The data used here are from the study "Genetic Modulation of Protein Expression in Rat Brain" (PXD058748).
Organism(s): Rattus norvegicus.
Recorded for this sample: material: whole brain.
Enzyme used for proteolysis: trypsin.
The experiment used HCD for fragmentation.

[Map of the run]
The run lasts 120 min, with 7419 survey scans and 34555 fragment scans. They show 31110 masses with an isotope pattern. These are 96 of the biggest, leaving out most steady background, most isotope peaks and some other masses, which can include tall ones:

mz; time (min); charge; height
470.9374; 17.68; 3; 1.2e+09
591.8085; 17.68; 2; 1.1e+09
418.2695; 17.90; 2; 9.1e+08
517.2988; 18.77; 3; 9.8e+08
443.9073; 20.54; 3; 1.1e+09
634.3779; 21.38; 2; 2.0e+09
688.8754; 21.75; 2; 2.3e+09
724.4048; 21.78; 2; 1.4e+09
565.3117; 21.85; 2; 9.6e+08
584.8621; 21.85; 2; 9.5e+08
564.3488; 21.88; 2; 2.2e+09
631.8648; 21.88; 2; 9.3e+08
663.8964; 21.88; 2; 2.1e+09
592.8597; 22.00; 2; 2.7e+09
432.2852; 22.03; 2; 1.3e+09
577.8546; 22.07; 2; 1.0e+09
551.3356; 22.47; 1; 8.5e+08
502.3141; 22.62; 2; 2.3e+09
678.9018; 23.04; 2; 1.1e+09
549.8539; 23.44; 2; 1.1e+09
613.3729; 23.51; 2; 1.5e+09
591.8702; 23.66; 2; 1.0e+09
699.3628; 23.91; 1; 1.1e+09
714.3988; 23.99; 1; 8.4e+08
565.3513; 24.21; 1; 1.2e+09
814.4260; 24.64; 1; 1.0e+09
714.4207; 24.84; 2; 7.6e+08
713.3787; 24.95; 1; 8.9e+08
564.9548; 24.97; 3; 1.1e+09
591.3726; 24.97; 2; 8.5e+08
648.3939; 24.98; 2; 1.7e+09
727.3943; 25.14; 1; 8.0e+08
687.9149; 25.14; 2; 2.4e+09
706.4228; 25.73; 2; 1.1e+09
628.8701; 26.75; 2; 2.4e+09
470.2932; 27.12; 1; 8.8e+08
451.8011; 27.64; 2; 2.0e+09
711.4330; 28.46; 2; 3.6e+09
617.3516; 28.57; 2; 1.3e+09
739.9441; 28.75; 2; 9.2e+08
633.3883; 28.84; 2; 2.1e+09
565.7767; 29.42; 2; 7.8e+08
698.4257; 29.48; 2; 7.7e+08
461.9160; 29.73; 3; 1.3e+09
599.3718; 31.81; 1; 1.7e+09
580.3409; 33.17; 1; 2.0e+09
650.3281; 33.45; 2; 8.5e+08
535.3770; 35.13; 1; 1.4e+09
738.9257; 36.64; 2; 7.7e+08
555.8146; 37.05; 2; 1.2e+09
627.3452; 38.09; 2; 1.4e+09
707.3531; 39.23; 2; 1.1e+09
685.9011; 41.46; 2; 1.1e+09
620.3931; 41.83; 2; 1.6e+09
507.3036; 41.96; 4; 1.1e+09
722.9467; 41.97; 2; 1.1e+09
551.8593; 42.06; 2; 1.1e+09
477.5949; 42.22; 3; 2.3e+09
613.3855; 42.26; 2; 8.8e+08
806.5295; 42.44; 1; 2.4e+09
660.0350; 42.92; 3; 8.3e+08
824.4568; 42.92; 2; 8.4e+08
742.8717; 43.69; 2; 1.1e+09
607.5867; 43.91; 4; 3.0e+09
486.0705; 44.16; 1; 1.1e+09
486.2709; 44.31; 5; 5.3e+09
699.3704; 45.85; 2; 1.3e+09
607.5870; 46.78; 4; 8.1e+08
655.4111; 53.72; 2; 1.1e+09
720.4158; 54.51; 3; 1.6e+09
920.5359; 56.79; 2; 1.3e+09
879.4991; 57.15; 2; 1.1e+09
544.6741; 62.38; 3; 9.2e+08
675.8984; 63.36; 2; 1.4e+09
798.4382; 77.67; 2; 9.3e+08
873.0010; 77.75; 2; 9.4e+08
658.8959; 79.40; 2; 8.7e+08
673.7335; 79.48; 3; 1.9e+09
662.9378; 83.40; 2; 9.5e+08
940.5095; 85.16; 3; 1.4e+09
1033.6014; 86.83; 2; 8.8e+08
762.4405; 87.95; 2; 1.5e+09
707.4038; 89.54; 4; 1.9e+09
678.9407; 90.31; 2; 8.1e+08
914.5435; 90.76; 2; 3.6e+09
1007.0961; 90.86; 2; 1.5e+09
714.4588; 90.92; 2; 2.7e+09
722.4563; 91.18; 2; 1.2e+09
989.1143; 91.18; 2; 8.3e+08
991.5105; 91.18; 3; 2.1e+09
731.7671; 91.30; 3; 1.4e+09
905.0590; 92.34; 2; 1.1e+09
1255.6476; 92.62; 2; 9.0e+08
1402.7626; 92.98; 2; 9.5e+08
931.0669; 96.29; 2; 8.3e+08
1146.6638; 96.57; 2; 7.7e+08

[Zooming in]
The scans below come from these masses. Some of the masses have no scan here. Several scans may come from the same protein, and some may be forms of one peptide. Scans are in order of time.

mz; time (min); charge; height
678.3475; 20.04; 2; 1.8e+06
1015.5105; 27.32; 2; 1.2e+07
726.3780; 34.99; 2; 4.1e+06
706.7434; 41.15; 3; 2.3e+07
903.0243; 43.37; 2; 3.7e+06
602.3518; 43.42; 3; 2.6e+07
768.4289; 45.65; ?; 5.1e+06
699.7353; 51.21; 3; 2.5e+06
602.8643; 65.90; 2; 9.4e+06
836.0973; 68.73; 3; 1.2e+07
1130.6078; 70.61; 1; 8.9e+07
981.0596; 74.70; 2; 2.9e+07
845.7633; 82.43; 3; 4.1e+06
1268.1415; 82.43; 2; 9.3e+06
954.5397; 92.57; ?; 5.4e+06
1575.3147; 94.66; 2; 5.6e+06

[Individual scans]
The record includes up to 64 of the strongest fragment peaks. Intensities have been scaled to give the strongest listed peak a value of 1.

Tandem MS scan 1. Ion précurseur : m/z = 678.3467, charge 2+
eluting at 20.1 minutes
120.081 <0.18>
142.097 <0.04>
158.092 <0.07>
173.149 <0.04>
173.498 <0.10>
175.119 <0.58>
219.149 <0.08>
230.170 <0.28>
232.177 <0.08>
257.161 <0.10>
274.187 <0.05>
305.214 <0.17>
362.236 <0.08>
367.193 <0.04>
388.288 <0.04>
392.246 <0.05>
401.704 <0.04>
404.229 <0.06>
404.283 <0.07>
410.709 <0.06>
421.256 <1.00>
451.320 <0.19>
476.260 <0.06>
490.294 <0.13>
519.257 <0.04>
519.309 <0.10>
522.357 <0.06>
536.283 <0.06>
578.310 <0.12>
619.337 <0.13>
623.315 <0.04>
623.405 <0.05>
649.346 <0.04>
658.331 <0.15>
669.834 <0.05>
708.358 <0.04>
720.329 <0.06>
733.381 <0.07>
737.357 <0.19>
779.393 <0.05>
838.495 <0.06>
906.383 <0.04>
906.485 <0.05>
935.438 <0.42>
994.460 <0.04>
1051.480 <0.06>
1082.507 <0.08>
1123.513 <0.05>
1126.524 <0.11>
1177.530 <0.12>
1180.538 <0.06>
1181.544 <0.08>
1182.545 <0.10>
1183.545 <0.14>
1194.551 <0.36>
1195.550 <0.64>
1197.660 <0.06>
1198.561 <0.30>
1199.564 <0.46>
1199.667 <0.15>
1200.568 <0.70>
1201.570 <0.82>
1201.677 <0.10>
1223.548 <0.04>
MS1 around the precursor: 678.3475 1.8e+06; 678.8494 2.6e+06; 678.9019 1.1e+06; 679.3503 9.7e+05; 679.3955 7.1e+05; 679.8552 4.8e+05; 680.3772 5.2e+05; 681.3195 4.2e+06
Call: (tmtpro)-GQENSDFVR
Probability correct: 0.99
What each peak is:
120.081	F immonium
158.092	y(1)-NH3
175.119	y(1)
257.161	y(2)-NH3
274.187	y(2)
305.214	cleaved tag
362.236	b(1)
404.229	y(3)-NH3
421.256	y(3)
490.294	b(2)
519.257	y(4)-NH3
536.283	y(4)
619.337	b(3)
623.315	y(5)
669.834	p-NH3^2
720.329	y(6)-NH3
733.381	b(4)
737.357	y(6)
935.438	b(6)
994.460	y(8)
1082.507	b(7)

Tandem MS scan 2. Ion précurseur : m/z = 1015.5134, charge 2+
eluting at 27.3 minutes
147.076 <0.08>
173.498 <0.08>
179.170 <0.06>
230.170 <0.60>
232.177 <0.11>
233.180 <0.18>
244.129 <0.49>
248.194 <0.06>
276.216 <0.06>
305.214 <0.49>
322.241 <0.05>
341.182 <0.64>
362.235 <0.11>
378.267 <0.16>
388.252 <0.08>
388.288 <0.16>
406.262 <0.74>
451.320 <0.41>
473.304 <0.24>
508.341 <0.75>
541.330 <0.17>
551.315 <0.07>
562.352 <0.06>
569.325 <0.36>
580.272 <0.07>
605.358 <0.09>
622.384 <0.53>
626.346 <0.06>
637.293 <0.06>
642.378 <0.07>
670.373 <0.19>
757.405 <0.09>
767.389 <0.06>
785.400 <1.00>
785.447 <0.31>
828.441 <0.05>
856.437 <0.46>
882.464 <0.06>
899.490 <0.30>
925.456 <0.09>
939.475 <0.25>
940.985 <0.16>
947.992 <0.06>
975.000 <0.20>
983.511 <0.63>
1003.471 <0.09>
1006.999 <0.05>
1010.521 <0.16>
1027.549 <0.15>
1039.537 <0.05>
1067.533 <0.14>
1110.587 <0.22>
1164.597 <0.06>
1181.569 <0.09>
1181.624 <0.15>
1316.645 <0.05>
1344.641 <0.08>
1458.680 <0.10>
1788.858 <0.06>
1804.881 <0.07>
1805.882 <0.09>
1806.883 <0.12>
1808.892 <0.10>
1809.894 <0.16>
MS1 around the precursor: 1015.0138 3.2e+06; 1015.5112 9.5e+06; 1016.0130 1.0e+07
Call: (tmtpro)-TYTDAM(ox)QNYNGK(tmtpro)
Probability correct: 0.99
What each peak is:
305.214	cleaved tag
378.267	a(1)
406.262	b(1)
451.320	y(1)
508.341	y(2)
541.330	a(2)
551.315	b(2)-H2O
569.325	b(2)
605.358	y(3)-NH3
622.384	y(3)
642.378	a(3)
670.373	b(3)
757.405	a(4)
767.389	b(4)-H2O
785.400	b(4)
785.447	y(4)
828.441	a(5)
856.437	b(5)
882.464	y(5)-NH3
899.490	y(5)
939.475	b(6)-CH4SO
983.511	p-CH4SO^2
1003.471	b(6)
1006.999	p-NH3^2
1010.521	y(6)-NH3
1027.549	y(6)
1067.533	b(7)-CH4SO
1110.587	y(7)-CH4SO
1181.569	b(8)-CH4SO
1181.624	y(8)-CH4SO
1344.641	b(9)-CH4SO
1458.680	b(10)-CH4SO

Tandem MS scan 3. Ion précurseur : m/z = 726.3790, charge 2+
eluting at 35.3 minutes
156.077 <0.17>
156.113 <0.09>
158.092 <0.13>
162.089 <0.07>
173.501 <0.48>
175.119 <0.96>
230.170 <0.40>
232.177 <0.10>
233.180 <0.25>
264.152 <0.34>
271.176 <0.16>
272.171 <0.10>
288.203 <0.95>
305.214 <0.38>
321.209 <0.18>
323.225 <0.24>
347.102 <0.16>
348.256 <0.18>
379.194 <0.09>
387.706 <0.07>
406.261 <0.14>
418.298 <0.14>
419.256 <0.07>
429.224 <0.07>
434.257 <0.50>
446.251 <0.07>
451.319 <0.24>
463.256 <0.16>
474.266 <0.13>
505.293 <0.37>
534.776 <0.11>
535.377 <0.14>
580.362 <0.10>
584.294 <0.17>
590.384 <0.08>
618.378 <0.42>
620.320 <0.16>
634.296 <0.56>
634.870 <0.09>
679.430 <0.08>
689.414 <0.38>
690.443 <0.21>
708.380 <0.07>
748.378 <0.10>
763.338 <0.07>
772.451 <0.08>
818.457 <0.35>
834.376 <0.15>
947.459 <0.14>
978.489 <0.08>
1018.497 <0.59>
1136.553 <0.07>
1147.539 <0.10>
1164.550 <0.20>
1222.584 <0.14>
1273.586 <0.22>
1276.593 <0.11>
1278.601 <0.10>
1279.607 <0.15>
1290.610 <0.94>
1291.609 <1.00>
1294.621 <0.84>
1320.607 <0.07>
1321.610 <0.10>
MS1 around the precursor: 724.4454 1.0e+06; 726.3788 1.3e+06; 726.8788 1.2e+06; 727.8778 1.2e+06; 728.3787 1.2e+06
Call: (tmtpro)-EALAEC(cam)GELR
Probability correct: 0.99
What each peak is:
158.092	y(1)-NH3
175.119	y(1)
271.176	y(2)-NH3
288.203	y(2)
305.214	cleaved tag
347.102	internal EC(cam)G
406.261	a(1)
434.257	b(1)
474.266	y(4)
505.293	b(2)
590.384	a(3)
618.378	b(3)
634.296	y(5)
689.414	b(4)
763.338	y(6)
818.457	b(5)
834.376	y(7)
947.459	y(8)
978.489	b(6)
1018.497	y(9)
1136.553	a(8)
1164.550	b(8)

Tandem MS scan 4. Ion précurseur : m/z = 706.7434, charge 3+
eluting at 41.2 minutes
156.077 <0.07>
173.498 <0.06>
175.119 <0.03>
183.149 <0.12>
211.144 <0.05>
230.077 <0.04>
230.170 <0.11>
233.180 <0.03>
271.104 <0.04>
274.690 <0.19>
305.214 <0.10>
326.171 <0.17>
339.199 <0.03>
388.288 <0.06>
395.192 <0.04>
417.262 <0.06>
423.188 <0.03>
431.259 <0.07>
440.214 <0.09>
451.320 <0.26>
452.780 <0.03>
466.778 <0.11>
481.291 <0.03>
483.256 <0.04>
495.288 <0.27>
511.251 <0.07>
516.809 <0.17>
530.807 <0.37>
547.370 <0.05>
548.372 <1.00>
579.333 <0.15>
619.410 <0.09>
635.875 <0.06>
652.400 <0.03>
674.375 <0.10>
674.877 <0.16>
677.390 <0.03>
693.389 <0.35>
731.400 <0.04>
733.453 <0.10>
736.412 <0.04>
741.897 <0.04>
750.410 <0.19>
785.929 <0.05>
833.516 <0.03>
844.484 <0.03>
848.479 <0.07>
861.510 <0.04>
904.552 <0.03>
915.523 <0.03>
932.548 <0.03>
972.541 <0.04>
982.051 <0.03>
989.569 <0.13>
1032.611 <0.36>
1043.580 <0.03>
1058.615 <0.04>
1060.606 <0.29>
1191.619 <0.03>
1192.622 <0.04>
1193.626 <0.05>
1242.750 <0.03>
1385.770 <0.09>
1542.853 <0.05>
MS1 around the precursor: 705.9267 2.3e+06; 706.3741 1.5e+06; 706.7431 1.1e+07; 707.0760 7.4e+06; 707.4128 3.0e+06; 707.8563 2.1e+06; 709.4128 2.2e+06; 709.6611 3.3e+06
Call: (tmtpro)-RSEALAGAPLDNAPK(tmtpro)
Probability correct: 0.99
What each peak is:
183.149	internal PL-CO
211.144	internal PL
230.077	internal DN
274.690	y(2)^2
305.214	cleaved tag
326.171	internal PLD
339.199	b(3)^2
431.259	b(5)^2
440.214	internal PLDN
451.320	y(1)
466.778	b(6)^2
481.291	y(6)^2
495.288	b(7)^2
511.251	internal PLDNA
530.807	b(8)^2
548.372	y(2)
579.333	b(9)^2
619.410	y(3)
635.875	b(10)^2
677.390	b(3)
693.389	b(11)^2
731.400	b(4)-NH3
733.453	y(4)
741.897	b(12)-NH3^2
750.410	b(12)^2
785.929	b(13)^2
833.516	a(5)
844.484	b(5)-NH3
848.479	y(5)
861.510	b(5)
904.552	a(6)
915.523	b(6)-NH3
932.548	b(6)
972.541	b(7)-NH3
989.569	b(7)
1032.611	a(8)
1043.580	b(8)-NH3
1058.615	y(7)
1060.606	b(8)
1385.770	b(11)

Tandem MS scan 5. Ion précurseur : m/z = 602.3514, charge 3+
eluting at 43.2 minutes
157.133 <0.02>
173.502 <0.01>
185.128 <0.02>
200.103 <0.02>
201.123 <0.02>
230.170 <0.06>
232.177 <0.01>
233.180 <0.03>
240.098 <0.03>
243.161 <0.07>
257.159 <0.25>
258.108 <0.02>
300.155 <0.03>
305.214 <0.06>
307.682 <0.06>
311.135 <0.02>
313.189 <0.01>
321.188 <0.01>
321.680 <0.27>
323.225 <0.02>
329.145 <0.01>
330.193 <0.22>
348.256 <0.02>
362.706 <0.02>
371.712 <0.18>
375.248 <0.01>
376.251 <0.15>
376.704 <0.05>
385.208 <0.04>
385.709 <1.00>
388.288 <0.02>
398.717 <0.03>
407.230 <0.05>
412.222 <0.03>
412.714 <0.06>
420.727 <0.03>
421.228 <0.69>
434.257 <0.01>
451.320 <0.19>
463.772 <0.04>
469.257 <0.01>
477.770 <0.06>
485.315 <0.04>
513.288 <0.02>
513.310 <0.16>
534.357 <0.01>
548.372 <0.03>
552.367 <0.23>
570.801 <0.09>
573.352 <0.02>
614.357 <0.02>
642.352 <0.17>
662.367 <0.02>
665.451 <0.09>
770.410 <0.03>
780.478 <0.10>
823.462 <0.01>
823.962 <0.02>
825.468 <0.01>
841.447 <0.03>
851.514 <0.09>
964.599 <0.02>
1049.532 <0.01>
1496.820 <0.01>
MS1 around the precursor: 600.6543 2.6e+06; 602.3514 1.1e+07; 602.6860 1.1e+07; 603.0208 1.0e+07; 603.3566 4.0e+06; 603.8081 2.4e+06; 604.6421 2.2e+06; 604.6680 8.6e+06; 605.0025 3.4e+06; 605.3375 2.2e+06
Call: (tmtpro)-AHEQALADLTK(tmtpro)
Probability correct: 0.99
What each peak is:
157.133	internal AL-CO
185.128	internal AL
200.103	internal QA
240.098	internal EQ-H2O
257.159	b(2)^2
258.108	internal EQ
300.155	internal LAD
305.214	cleaved tag
311.135	internal EQA-H2O
313.189	internal QAL
321.680	b(3)^2
329.145	internal EQA
348.256	a(1)
376.251	b(1)
376.704	b(4)-H2O^2
385.709	b(4)^2
412.222	b(5)-H2O^2
412.714	b(5)-NH3^2
421.228	b(5)^2
451.320	y(1)
469.257	b(6)-NH3^2
477.770	b(6)^2
485.315	a(2)
513.288	b(7)^2
513.310	b(2)
534.357	y(2)-H2O
552.367	y(2)
570.801	b(8)^2
614.357	a(3)
642.352	b(3)
665.451	y(3)
770.410	b(4)
780.478	y(4)
841.447	b(5)
851.514	y(5)
964.599	y(6)

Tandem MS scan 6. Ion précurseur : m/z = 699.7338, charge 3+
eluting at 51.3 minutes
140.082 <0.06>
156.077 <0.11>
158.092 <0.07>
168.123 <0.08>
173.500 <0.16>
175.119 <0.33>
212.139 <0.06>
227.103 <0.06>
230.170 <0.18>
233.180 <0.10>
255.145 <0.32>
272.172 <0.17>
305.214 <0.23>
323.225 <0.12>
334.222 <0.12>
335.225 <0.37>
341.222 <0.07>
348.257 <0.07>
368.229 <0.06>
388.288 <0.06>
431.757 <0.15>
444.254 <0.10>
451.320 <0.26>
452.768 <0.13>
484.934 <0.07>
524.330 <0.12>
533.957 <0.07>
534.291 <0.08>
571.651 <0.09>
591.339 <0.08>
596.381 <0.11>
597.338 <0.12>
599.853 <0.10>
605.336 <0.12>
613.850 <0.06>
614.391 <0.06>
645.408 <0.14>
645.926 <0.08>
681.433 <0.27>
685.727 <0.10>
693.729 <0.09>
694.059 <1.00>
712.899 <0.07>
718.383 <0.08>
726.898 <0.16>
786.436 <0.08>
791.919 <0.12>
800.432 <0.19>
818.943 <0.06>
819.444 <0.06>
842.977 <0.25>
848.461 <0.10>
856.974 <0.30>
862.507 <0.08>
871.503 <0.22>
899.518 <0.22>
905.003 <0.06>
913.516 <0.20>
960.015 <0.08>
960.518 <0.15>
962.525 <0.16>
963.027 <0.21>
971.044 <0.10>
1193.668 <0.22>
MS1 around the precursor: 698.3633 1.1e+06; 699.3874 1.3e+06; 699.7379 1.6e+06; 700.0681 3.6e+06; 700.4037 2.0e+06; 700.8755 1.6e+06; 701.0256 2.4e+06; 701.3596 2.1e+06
Call: (tmtpro)-RESARPPQPEFLLPR
Probability correct: 0.99
What each peak is:
158.092	y(1)-NH3
175.119	y(1)
227.103	internal PE
255.145	y(2)-NH3
272.172	y(2)
305.214	cleaved tag
368.229	y(3)-NH3
444.254	b(5)-NH3^2
452.768	b(5)^2
597.338	y(10)^2
605.336	b(8)-NH3^2
613.850	b(8)^2
645.408	y(5)
693.729	p-H2O^3
694.059	p-NH3^3
718.383	b(10)-NH3^2
726.898	b(10)^2
791.919	b(11)-NH3^2
800.432	b(11)^2
818.943	y(14)^2
819.444	y(14)^2 M+1
848.461	b(12)-NH3^2
856.974	b(12)^2
871.503	y(7)
905.003	b(13)-NH3^2
913.516	b(13)^2
1193.668	y(10)

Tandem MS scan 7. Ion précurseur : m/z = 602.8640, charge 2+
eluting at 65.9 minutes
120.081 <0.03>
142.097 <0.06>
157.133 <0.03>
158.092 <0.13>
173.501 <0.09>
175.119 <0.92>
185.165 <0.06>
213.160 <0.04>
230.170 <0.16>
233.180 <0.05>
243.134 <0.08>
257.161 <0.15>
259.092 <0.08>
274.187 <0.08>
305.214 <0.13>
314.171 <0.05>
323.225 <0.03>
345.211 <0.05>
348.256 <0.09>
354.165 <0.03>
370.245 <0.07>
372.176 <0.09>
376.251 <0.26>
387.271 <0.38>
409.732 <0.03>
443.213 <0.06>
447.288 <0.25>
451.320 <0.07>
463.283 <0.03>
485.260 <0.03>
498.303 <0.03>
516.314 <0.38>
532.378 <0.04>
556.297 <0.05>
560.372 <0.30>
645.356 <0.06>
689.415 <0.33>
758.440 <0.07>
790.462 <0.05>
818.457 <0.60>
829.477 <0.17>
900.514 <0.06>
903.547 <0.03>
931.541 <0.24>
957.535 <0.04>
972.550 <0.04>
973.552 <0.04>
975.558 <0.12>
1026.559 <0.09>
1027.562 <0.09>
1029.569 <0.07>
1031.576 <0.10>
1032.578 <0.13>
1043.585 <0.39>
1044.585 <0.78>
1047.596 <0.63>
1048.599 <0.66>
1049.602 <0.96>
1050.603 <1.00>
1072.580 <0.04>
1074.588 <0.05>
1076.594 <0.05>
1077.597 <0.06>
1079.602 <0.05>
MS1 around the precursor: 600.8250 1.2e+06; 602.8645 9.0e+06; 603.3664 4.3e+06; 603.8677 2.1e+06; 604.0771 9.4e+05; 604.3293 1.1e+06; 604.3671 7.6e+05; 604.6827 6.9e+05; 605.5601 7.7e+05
Call: (tmtpro)-AALEELVR
Probability correct: 0.99
What each peak is:
158.092	y(1)-NH3
175.119	y(1)
185.165	internal LV-CO
213.160	internal LV
243.134	internal LE
257.161	y(2)-NH3
259.092	internal EE
274.187	y(2)
305.214	cleaved tag
314.171	internal ALE
348.256	a(1)
354.165	internal LEE-H2O
370.245	y(3)-NH3
372.176	internal LEE
376.251	b(1)
387.271	y(3)
443.213	internal ALEE
447.288	b(2)
485.260	internal LEEL
498.303	y(4)-H2O
516.314	y(4)
532.378	a(3)
560.372	b(3)
645.356	y(5)
689.415	b(4)
758.440	y(6)
790.462	a(5)
818.457	b(5)
829.477	y(7)
903.547	a(6)
931.541	b(6)

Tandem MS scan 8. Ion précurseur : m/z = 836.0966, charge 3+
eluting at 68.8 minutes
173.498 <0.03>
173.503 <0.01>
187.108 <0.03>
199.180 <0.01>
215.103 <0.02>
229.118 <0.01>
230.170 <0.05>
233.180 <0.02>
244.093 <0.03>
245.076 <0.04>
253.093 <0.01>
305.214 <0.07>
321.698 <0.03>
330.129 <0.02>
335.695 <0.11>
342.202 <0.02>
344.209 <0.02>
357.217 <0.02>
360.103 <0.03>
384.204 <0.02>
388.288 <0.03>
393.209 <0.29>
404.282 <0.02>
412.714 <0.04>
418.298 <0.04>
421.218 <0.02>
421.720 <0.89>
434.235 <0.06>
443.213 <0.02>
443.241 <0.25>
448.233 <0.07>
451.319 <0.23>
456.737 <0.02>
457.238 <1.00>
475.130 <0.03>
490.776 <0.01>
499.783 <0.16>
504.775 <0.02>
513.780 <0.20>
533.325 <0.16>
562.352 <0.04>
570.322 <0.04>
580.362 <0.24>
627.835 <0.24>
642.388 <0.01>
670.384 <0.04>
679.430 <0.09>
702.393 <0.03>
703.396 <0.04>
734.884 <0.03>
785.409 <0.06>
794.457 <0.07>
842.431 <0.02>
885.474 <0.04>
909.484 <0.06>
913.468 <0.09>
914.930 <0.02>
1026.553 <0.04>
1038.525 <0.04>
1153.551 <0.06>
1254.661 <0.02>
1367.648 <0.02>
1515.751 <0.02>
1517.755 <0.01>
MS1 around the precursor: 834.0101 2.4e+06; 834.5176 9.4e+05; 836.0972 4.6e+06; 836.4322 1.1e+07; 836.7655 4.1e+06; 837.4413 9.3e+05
Call: (tmtpro)-LDHDGAILDVDEDDVEK(tmtpro)
Probability correct: 0.99
What each peak is:
187.108	internal DV-CO
215.103	internal DV
229.118	internal LD
244.093	internal DGA
245.076	internal DE
253.093	internal DH
305.214	cleaved tag
330.129	internal DVD
335.695	b(3)^2
342.202	internal ILD
360.103	internal DED
384.204	b(4)-H2O^2
393.209	b(4)^2
412.714	b(5)-H2O^2
418.298	b(1)
421.720	b(5)^2
443.213	internal LDVD
448.233	b(6)-H2O^2
451.319	y(1)
457.238	b(6)^2
475.130	internal DEDD
504.775	b(7)-H2O^2
513.780	b(7)^2
533.325	b(2)
562.352	y(2)-H2O
570.322	b(8)^2
580.362	y(2)
627.835	b(9)^2
642.388	a(3)
670.384	b(3)
679.430	y(3)
734.884	b(11)^2
785.409	b(4)
794.457	y(4)
842.431	b(5)
885.474	a(6)
909.484	y(5)
913.468	b(6)
1026.553	b(7)
1038.525	y(6)
1153.551	y(7)
1254.661	b(9)
1367.648	y(9)

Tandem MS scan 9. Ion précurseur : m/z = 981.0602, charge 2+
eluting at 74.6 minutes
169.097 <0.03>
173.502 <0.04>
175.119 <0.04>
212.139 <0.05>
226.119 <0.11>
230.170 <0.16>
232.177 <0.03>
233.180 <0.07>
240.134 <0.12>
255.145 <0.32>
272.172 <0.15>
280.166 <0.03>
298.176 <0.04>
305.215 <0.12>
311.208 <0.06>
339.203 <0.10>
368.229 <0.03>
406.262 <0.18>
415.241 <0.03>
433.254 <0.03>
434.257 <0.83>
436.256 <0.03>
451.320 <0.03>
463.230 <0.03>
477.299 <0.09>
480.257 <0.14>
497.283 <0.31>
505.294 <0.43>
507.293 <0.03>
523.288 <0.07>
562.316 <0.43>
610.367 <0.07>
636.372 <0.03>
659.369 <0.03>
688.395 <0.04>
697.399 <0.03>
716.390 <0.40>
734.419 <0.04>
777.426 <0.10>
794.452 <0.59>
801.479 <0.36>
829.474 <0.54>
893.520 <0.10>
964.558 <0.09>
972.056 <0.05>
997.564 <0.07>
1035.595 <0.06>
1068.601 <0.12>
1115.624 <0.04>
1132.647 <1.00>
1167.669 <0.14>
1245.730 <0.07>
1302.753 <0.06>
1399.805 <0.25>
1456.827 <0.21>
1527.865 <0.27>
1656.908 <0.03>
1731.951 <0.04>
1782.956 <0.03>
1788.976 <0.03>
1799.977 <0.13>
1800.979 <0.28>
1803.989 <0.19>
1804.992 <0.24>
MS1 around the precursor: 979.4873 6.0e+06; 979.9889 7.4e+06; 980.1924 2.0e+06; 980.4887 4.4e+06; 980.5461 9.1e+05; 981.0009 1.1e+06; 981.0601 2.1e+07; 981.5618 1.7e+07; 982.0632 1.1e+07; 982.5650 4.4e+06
Call: (tmtpro)-EAGPGLPAAVPSLPQPR
Probability correct: 0.99
What each peak is:
169.097	internal PA
175.119	y(1)
226.119	internal PQ
240.134	internal PAA
255.145	y(2)-NH3
272.172	y(2)
280.166	internal PSL-H2O
298.176	internal PSL
305.215	cleaved tag
339.203	internal LPQ
406.262	a(1)
434.257	b(1)
436.256	internal LPQP
477.299	a(2)
480.257	y(4)-NH3
497.283	y(4)
505.294	b(2)
507.293	internal PGLPAA
523.288	internal PSLPQ
562.316	b(3)
610.367	y(5)
659.369	b(4)
688.395	a(5)
697.399	y(6)
716.390	b(5)
777.426	y(7)-NH3
794.452	y(7)
801.479	a(6)
829.474	b(6)
893.520	y(8)
964.558	y(9)
972.056	p-H2O^2
997.564	b(8)
1035.595	y(10)
1068.601	b(9)
1115.624	y(11)-NH3
1132.647	y(11)
1167.669	b(10)
1245.730	y(12)
1302.753	y(13)
1399.805	y(14)
1456.827	y(15)
1527.865	y(16)

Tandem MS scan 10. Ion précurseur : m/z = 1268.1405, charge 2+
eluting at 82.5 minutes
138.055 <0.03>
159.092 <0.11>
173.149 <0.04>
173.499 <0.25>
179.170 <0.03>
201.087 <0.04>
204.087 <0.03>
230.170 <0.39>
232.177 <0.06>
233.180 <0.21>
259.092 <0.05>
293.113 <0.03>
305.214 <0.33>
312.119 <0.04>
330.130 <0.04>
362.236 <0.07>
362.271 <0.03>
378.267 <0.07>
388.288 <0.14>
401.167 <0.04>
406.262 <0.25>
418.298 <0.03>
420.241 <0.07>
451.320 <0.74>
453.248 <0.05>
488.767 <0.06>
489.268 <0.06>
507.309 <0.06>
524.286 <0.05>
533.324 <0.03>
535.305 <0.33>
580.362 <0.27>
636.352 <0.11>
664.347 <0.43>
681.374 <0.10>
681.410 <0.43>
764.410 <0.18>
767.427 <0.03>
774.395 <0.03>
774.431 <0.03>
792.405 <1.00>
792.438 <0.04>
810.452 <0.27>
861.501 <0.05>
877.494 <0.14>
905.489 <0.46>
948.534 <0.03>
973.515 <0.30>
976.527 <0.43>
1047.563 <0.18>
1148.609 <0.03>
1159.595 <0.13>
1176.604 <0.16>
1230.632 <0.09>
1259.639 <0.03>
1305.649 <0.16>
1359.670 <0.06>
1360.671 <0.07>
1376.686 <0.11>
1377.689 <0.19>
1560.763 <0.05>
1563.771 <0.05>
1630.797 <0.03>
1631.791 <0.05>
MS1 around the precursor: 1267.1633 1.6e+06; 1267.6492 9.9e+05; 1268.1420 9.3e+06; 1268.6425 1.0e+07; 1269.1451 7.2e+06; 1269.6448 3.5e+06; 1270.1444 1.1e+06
Call: (tmtpro)-TEEQIAAEEAWYETEK(tmtpro)
Probability correct: 0.99
What each peak is:
159.092	W immonium
201.087	internal AE
259.092	internal EE
293.113	internal YE
305.214	cleaved tag
312.119	internal AEE-H2O
330.130	internal AEE
378.267	a(1)
401.167	internal AAEE
406.262	b(1)
451.320	y(1)
507.309	a(2)
535.305	b(2)
580.362	y(2)
636.352	a(3)
664.347	b(3)
681.410	y(3)
764.410	a(4)
774.395	b(4)-H2O
792.405	b(4)
792.438	y(4)-H2O
810.452	y(4)
877.494	a(5)
905.489	b(5)
948.534	a(6)
973.515	y(5)
976.527	b(6)
1047.563	b(7)
1148.609	a(8)
1159.595	y(6)
1176.604	b(8)
1230.632	y(7)
1305.649	b(9)
1359.670	y(8)
1360.671	y(8) M+1
1376.686	b(10)
1630.797	y(11)
1631.791	y(11) M+1

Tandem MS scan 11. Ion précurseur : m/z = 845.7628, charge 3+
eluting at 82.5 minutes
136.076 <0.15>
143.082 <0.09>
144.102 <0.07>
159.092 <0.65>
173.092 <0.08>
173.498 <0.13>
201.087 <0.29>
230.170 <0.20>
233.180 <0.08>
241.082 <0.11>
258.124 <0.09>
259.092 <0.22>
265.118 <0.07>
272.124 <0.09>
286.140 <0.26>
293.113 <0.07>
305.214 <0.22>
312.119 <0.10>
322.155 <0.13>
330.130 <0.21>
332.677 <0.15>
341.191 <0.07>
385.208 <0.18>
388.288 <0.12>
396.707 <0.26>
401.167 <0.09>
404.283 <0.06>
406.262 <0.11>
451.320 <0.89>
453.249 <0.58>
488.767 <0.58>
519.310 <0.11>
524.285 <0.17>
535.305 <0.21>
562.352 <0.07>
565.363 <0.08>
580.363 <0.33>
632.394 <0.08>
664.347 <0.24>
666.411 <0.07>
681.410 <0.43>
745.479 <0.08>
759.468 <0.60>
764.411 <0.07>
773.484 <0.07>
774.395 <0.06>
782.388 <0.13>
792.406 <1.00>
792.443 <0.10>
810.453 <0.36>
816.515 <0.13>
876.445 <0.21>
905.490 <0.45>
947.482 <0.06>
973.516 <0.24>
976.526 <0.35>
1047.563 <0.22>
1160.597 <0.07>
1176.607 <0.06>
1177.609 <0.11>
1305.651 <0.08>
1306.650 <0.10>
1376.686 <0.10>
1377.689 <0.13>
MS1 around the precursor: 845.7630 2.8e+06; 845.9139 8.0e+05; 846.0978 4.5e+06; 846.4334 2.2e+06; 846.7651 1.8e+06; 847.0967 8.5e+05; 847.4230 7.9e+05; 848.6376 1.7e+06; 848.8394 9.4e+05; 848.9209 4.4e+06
Same neutral mass as scan 10, in a different charge state and at about the same time. Shared peaks include scan 10's b(8), b(9), b(10), y(1), y(2), y(3), y(4) and y(5).
Call: (tmtpro)-TEEQIAAEEAWYETEK(tmtpro)
Probability correct: 0.99
What each peak is:
136.076	Y immonium
143.082	internal AA
159.092	W immonium
173.092	internal AE-CO
201.087	internal AE
241.082	internal EE-H2O
258.124	internal AW
259.092	internal EE
265.118	internal YE-CO
272.124	internal AAE
293.113	internal YE
305.214	cleaved tag
312.119	internal AEE-H2O
330.130	internal AEE
385.208	internal IAAE
401.167	internal AAEE
406.262	b(1)
451.320	y(1)
535.305	b(2)
562.352	y(2)-H2O
580.363	y(2)
664.347	b(3)
681.410	y(3)
764.411	a(4)
774.395	b(4)-H2O
792.406	b(4)
792.443	y(4)-H2O
810.453	y(4)
905.490	b(5)
973.516	y(5)
976.526	b(6)
1047.563	b(7)
1176.607	b(8)
1305.651	b(9)
1306.650	b(9) M+1
1376.686	b(10)
1377.689	b(10) M+1

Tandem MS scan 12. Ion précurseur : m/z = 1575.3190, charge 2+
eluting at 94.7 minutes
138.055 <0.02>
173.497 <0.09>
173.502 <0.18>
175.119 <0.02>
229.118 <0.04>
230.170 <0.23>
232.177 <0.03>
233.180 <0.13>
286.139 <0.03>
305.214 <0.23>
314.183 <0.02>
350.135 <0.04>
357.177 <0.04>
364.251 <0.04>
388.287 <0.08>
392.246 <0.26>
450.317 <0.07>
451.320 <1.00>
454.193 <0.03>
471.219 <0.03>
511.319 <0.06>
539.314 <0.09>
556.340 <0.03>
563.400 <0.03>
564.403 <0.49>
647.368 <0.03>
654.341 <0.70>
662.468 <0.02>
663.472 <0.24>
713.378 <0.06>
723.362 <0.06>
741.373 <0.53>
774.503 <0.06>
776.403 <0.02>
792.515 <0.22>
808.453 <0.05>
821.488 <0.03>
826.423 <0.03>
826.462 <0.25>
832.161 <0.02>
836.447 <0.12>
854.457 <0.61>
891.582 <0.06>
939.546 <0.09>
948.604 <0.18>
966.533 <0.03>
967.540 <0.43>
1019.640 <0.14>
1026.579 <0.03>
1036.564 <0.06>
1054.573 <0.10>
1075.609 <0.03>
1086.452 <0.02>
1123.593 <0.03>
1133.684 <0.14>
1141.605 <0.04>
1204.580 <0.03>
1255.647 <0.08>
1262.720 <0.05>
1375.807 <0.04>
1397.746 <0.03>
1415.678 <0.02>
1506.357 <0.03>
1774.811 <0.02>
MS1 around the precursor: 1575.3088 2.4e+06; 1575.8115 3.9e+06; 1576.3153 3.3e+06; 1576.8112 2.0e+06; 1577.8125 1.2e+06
Call: (tmtpro)-SFDSLISSNC(cam)TEELENAGVEVLK(tmtpro)
Probability correct: 0.90
What each peak is:
229.118	internal VE
286.139	internal GVE
305.214	cleaved tag
350.135	internal FDS
357.177	internal LEN
364.251	a(1)
392.246	b(1)
451.320	y(1)
511.319	a(2)
539.314	b(2)
564.403	y(2)
654.341	b(3)
663.472	y(3)
713.378	a(4)
723.362	b(4)-H2O
741.373	b(4)
774.503	y(4)-H2O
792.515	y(4)
808.453	y(12)-H2O^2
826.462	a(5)
836.447	b(5)-H2O
854.457	b(5)
891.582	y(5)
939.546	a(6)
948.604	y(6)
967.540	b(6)
1019.640	y(7)
1026.579	a(7)
1036.564	b(7)-H2O
1054.573	b(7)
1123.593	b(8)-H2O
1133.684	y(8)
1141.605	b(8)
1255.647	b(9)
1262.720	y(9)
1375.807	y(10)
1415.678	b(10)
1774.811	b(13)

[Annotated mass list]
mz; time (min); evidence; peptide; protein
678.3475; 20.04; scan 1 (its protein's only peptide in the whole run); (tmtpro)-GQENSDFVR; Fbln1 (rests on one peptide)
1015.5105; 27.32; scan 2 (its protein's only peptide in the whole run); (tmtpro)-TYTDAM(ox)QNYNGK(tmtpro); Tspan7 (rests on one peptide)
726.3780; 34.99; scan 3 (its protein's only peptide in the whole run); (tmtpro)-EALAEC(cam)GELR; Aftph (rests on one peptide)
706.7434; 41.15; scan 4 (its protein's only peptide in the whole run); (tmtpro)-RSEALAGAPLDNAPK(tmtpro); Mrpl12 (rests on one peptide)
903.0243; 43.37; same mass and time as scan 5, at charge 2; (tmtpro)-AHEQALADLTK(tmtpro); Skic2
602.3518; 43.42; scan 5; (tmtpro)-AHEQALADLTK(tmtpro); Skic2
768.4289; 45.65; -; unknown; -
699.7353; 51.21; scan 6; (tmtpro)-RESARPPQPEFLLPR; Atcay
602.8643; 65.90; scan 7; (tmtpro)-AALEELVR; Hars1
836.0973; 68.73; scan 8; (tmtpro)-LDHDGAILDVDEDDVEK(tmtpro); Myo18a
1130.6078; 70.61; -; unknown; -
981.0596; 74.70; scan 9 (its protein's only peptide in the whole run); (tmtpro)-EAGPGLPAAVPSLPQPR; Sptbn4 (rests on one peptide)
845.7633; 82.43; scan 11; (tmtpro)-TEEQIAAEEAWYETEK(tmtpro); Myo18a
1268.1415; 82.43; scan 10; (tmtpro)-TEEQIAAEEAWYETEK(tmtpro); Myo18a
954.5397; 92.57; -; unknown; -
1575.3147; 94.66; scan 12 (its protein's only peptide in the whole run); (tmtpro)-SFDSLISSNC(cam)TEELENAGVEVLK(tmtpro); Gsr (rests on one peptide)

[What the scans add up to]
- Scans 8, 10 and 11: 2 peptides of Unconventional myosin-XVIIIa (Myo18a, D3ZFD0). These scans cover residues 336-351 and 382-398 of its 2044 residues.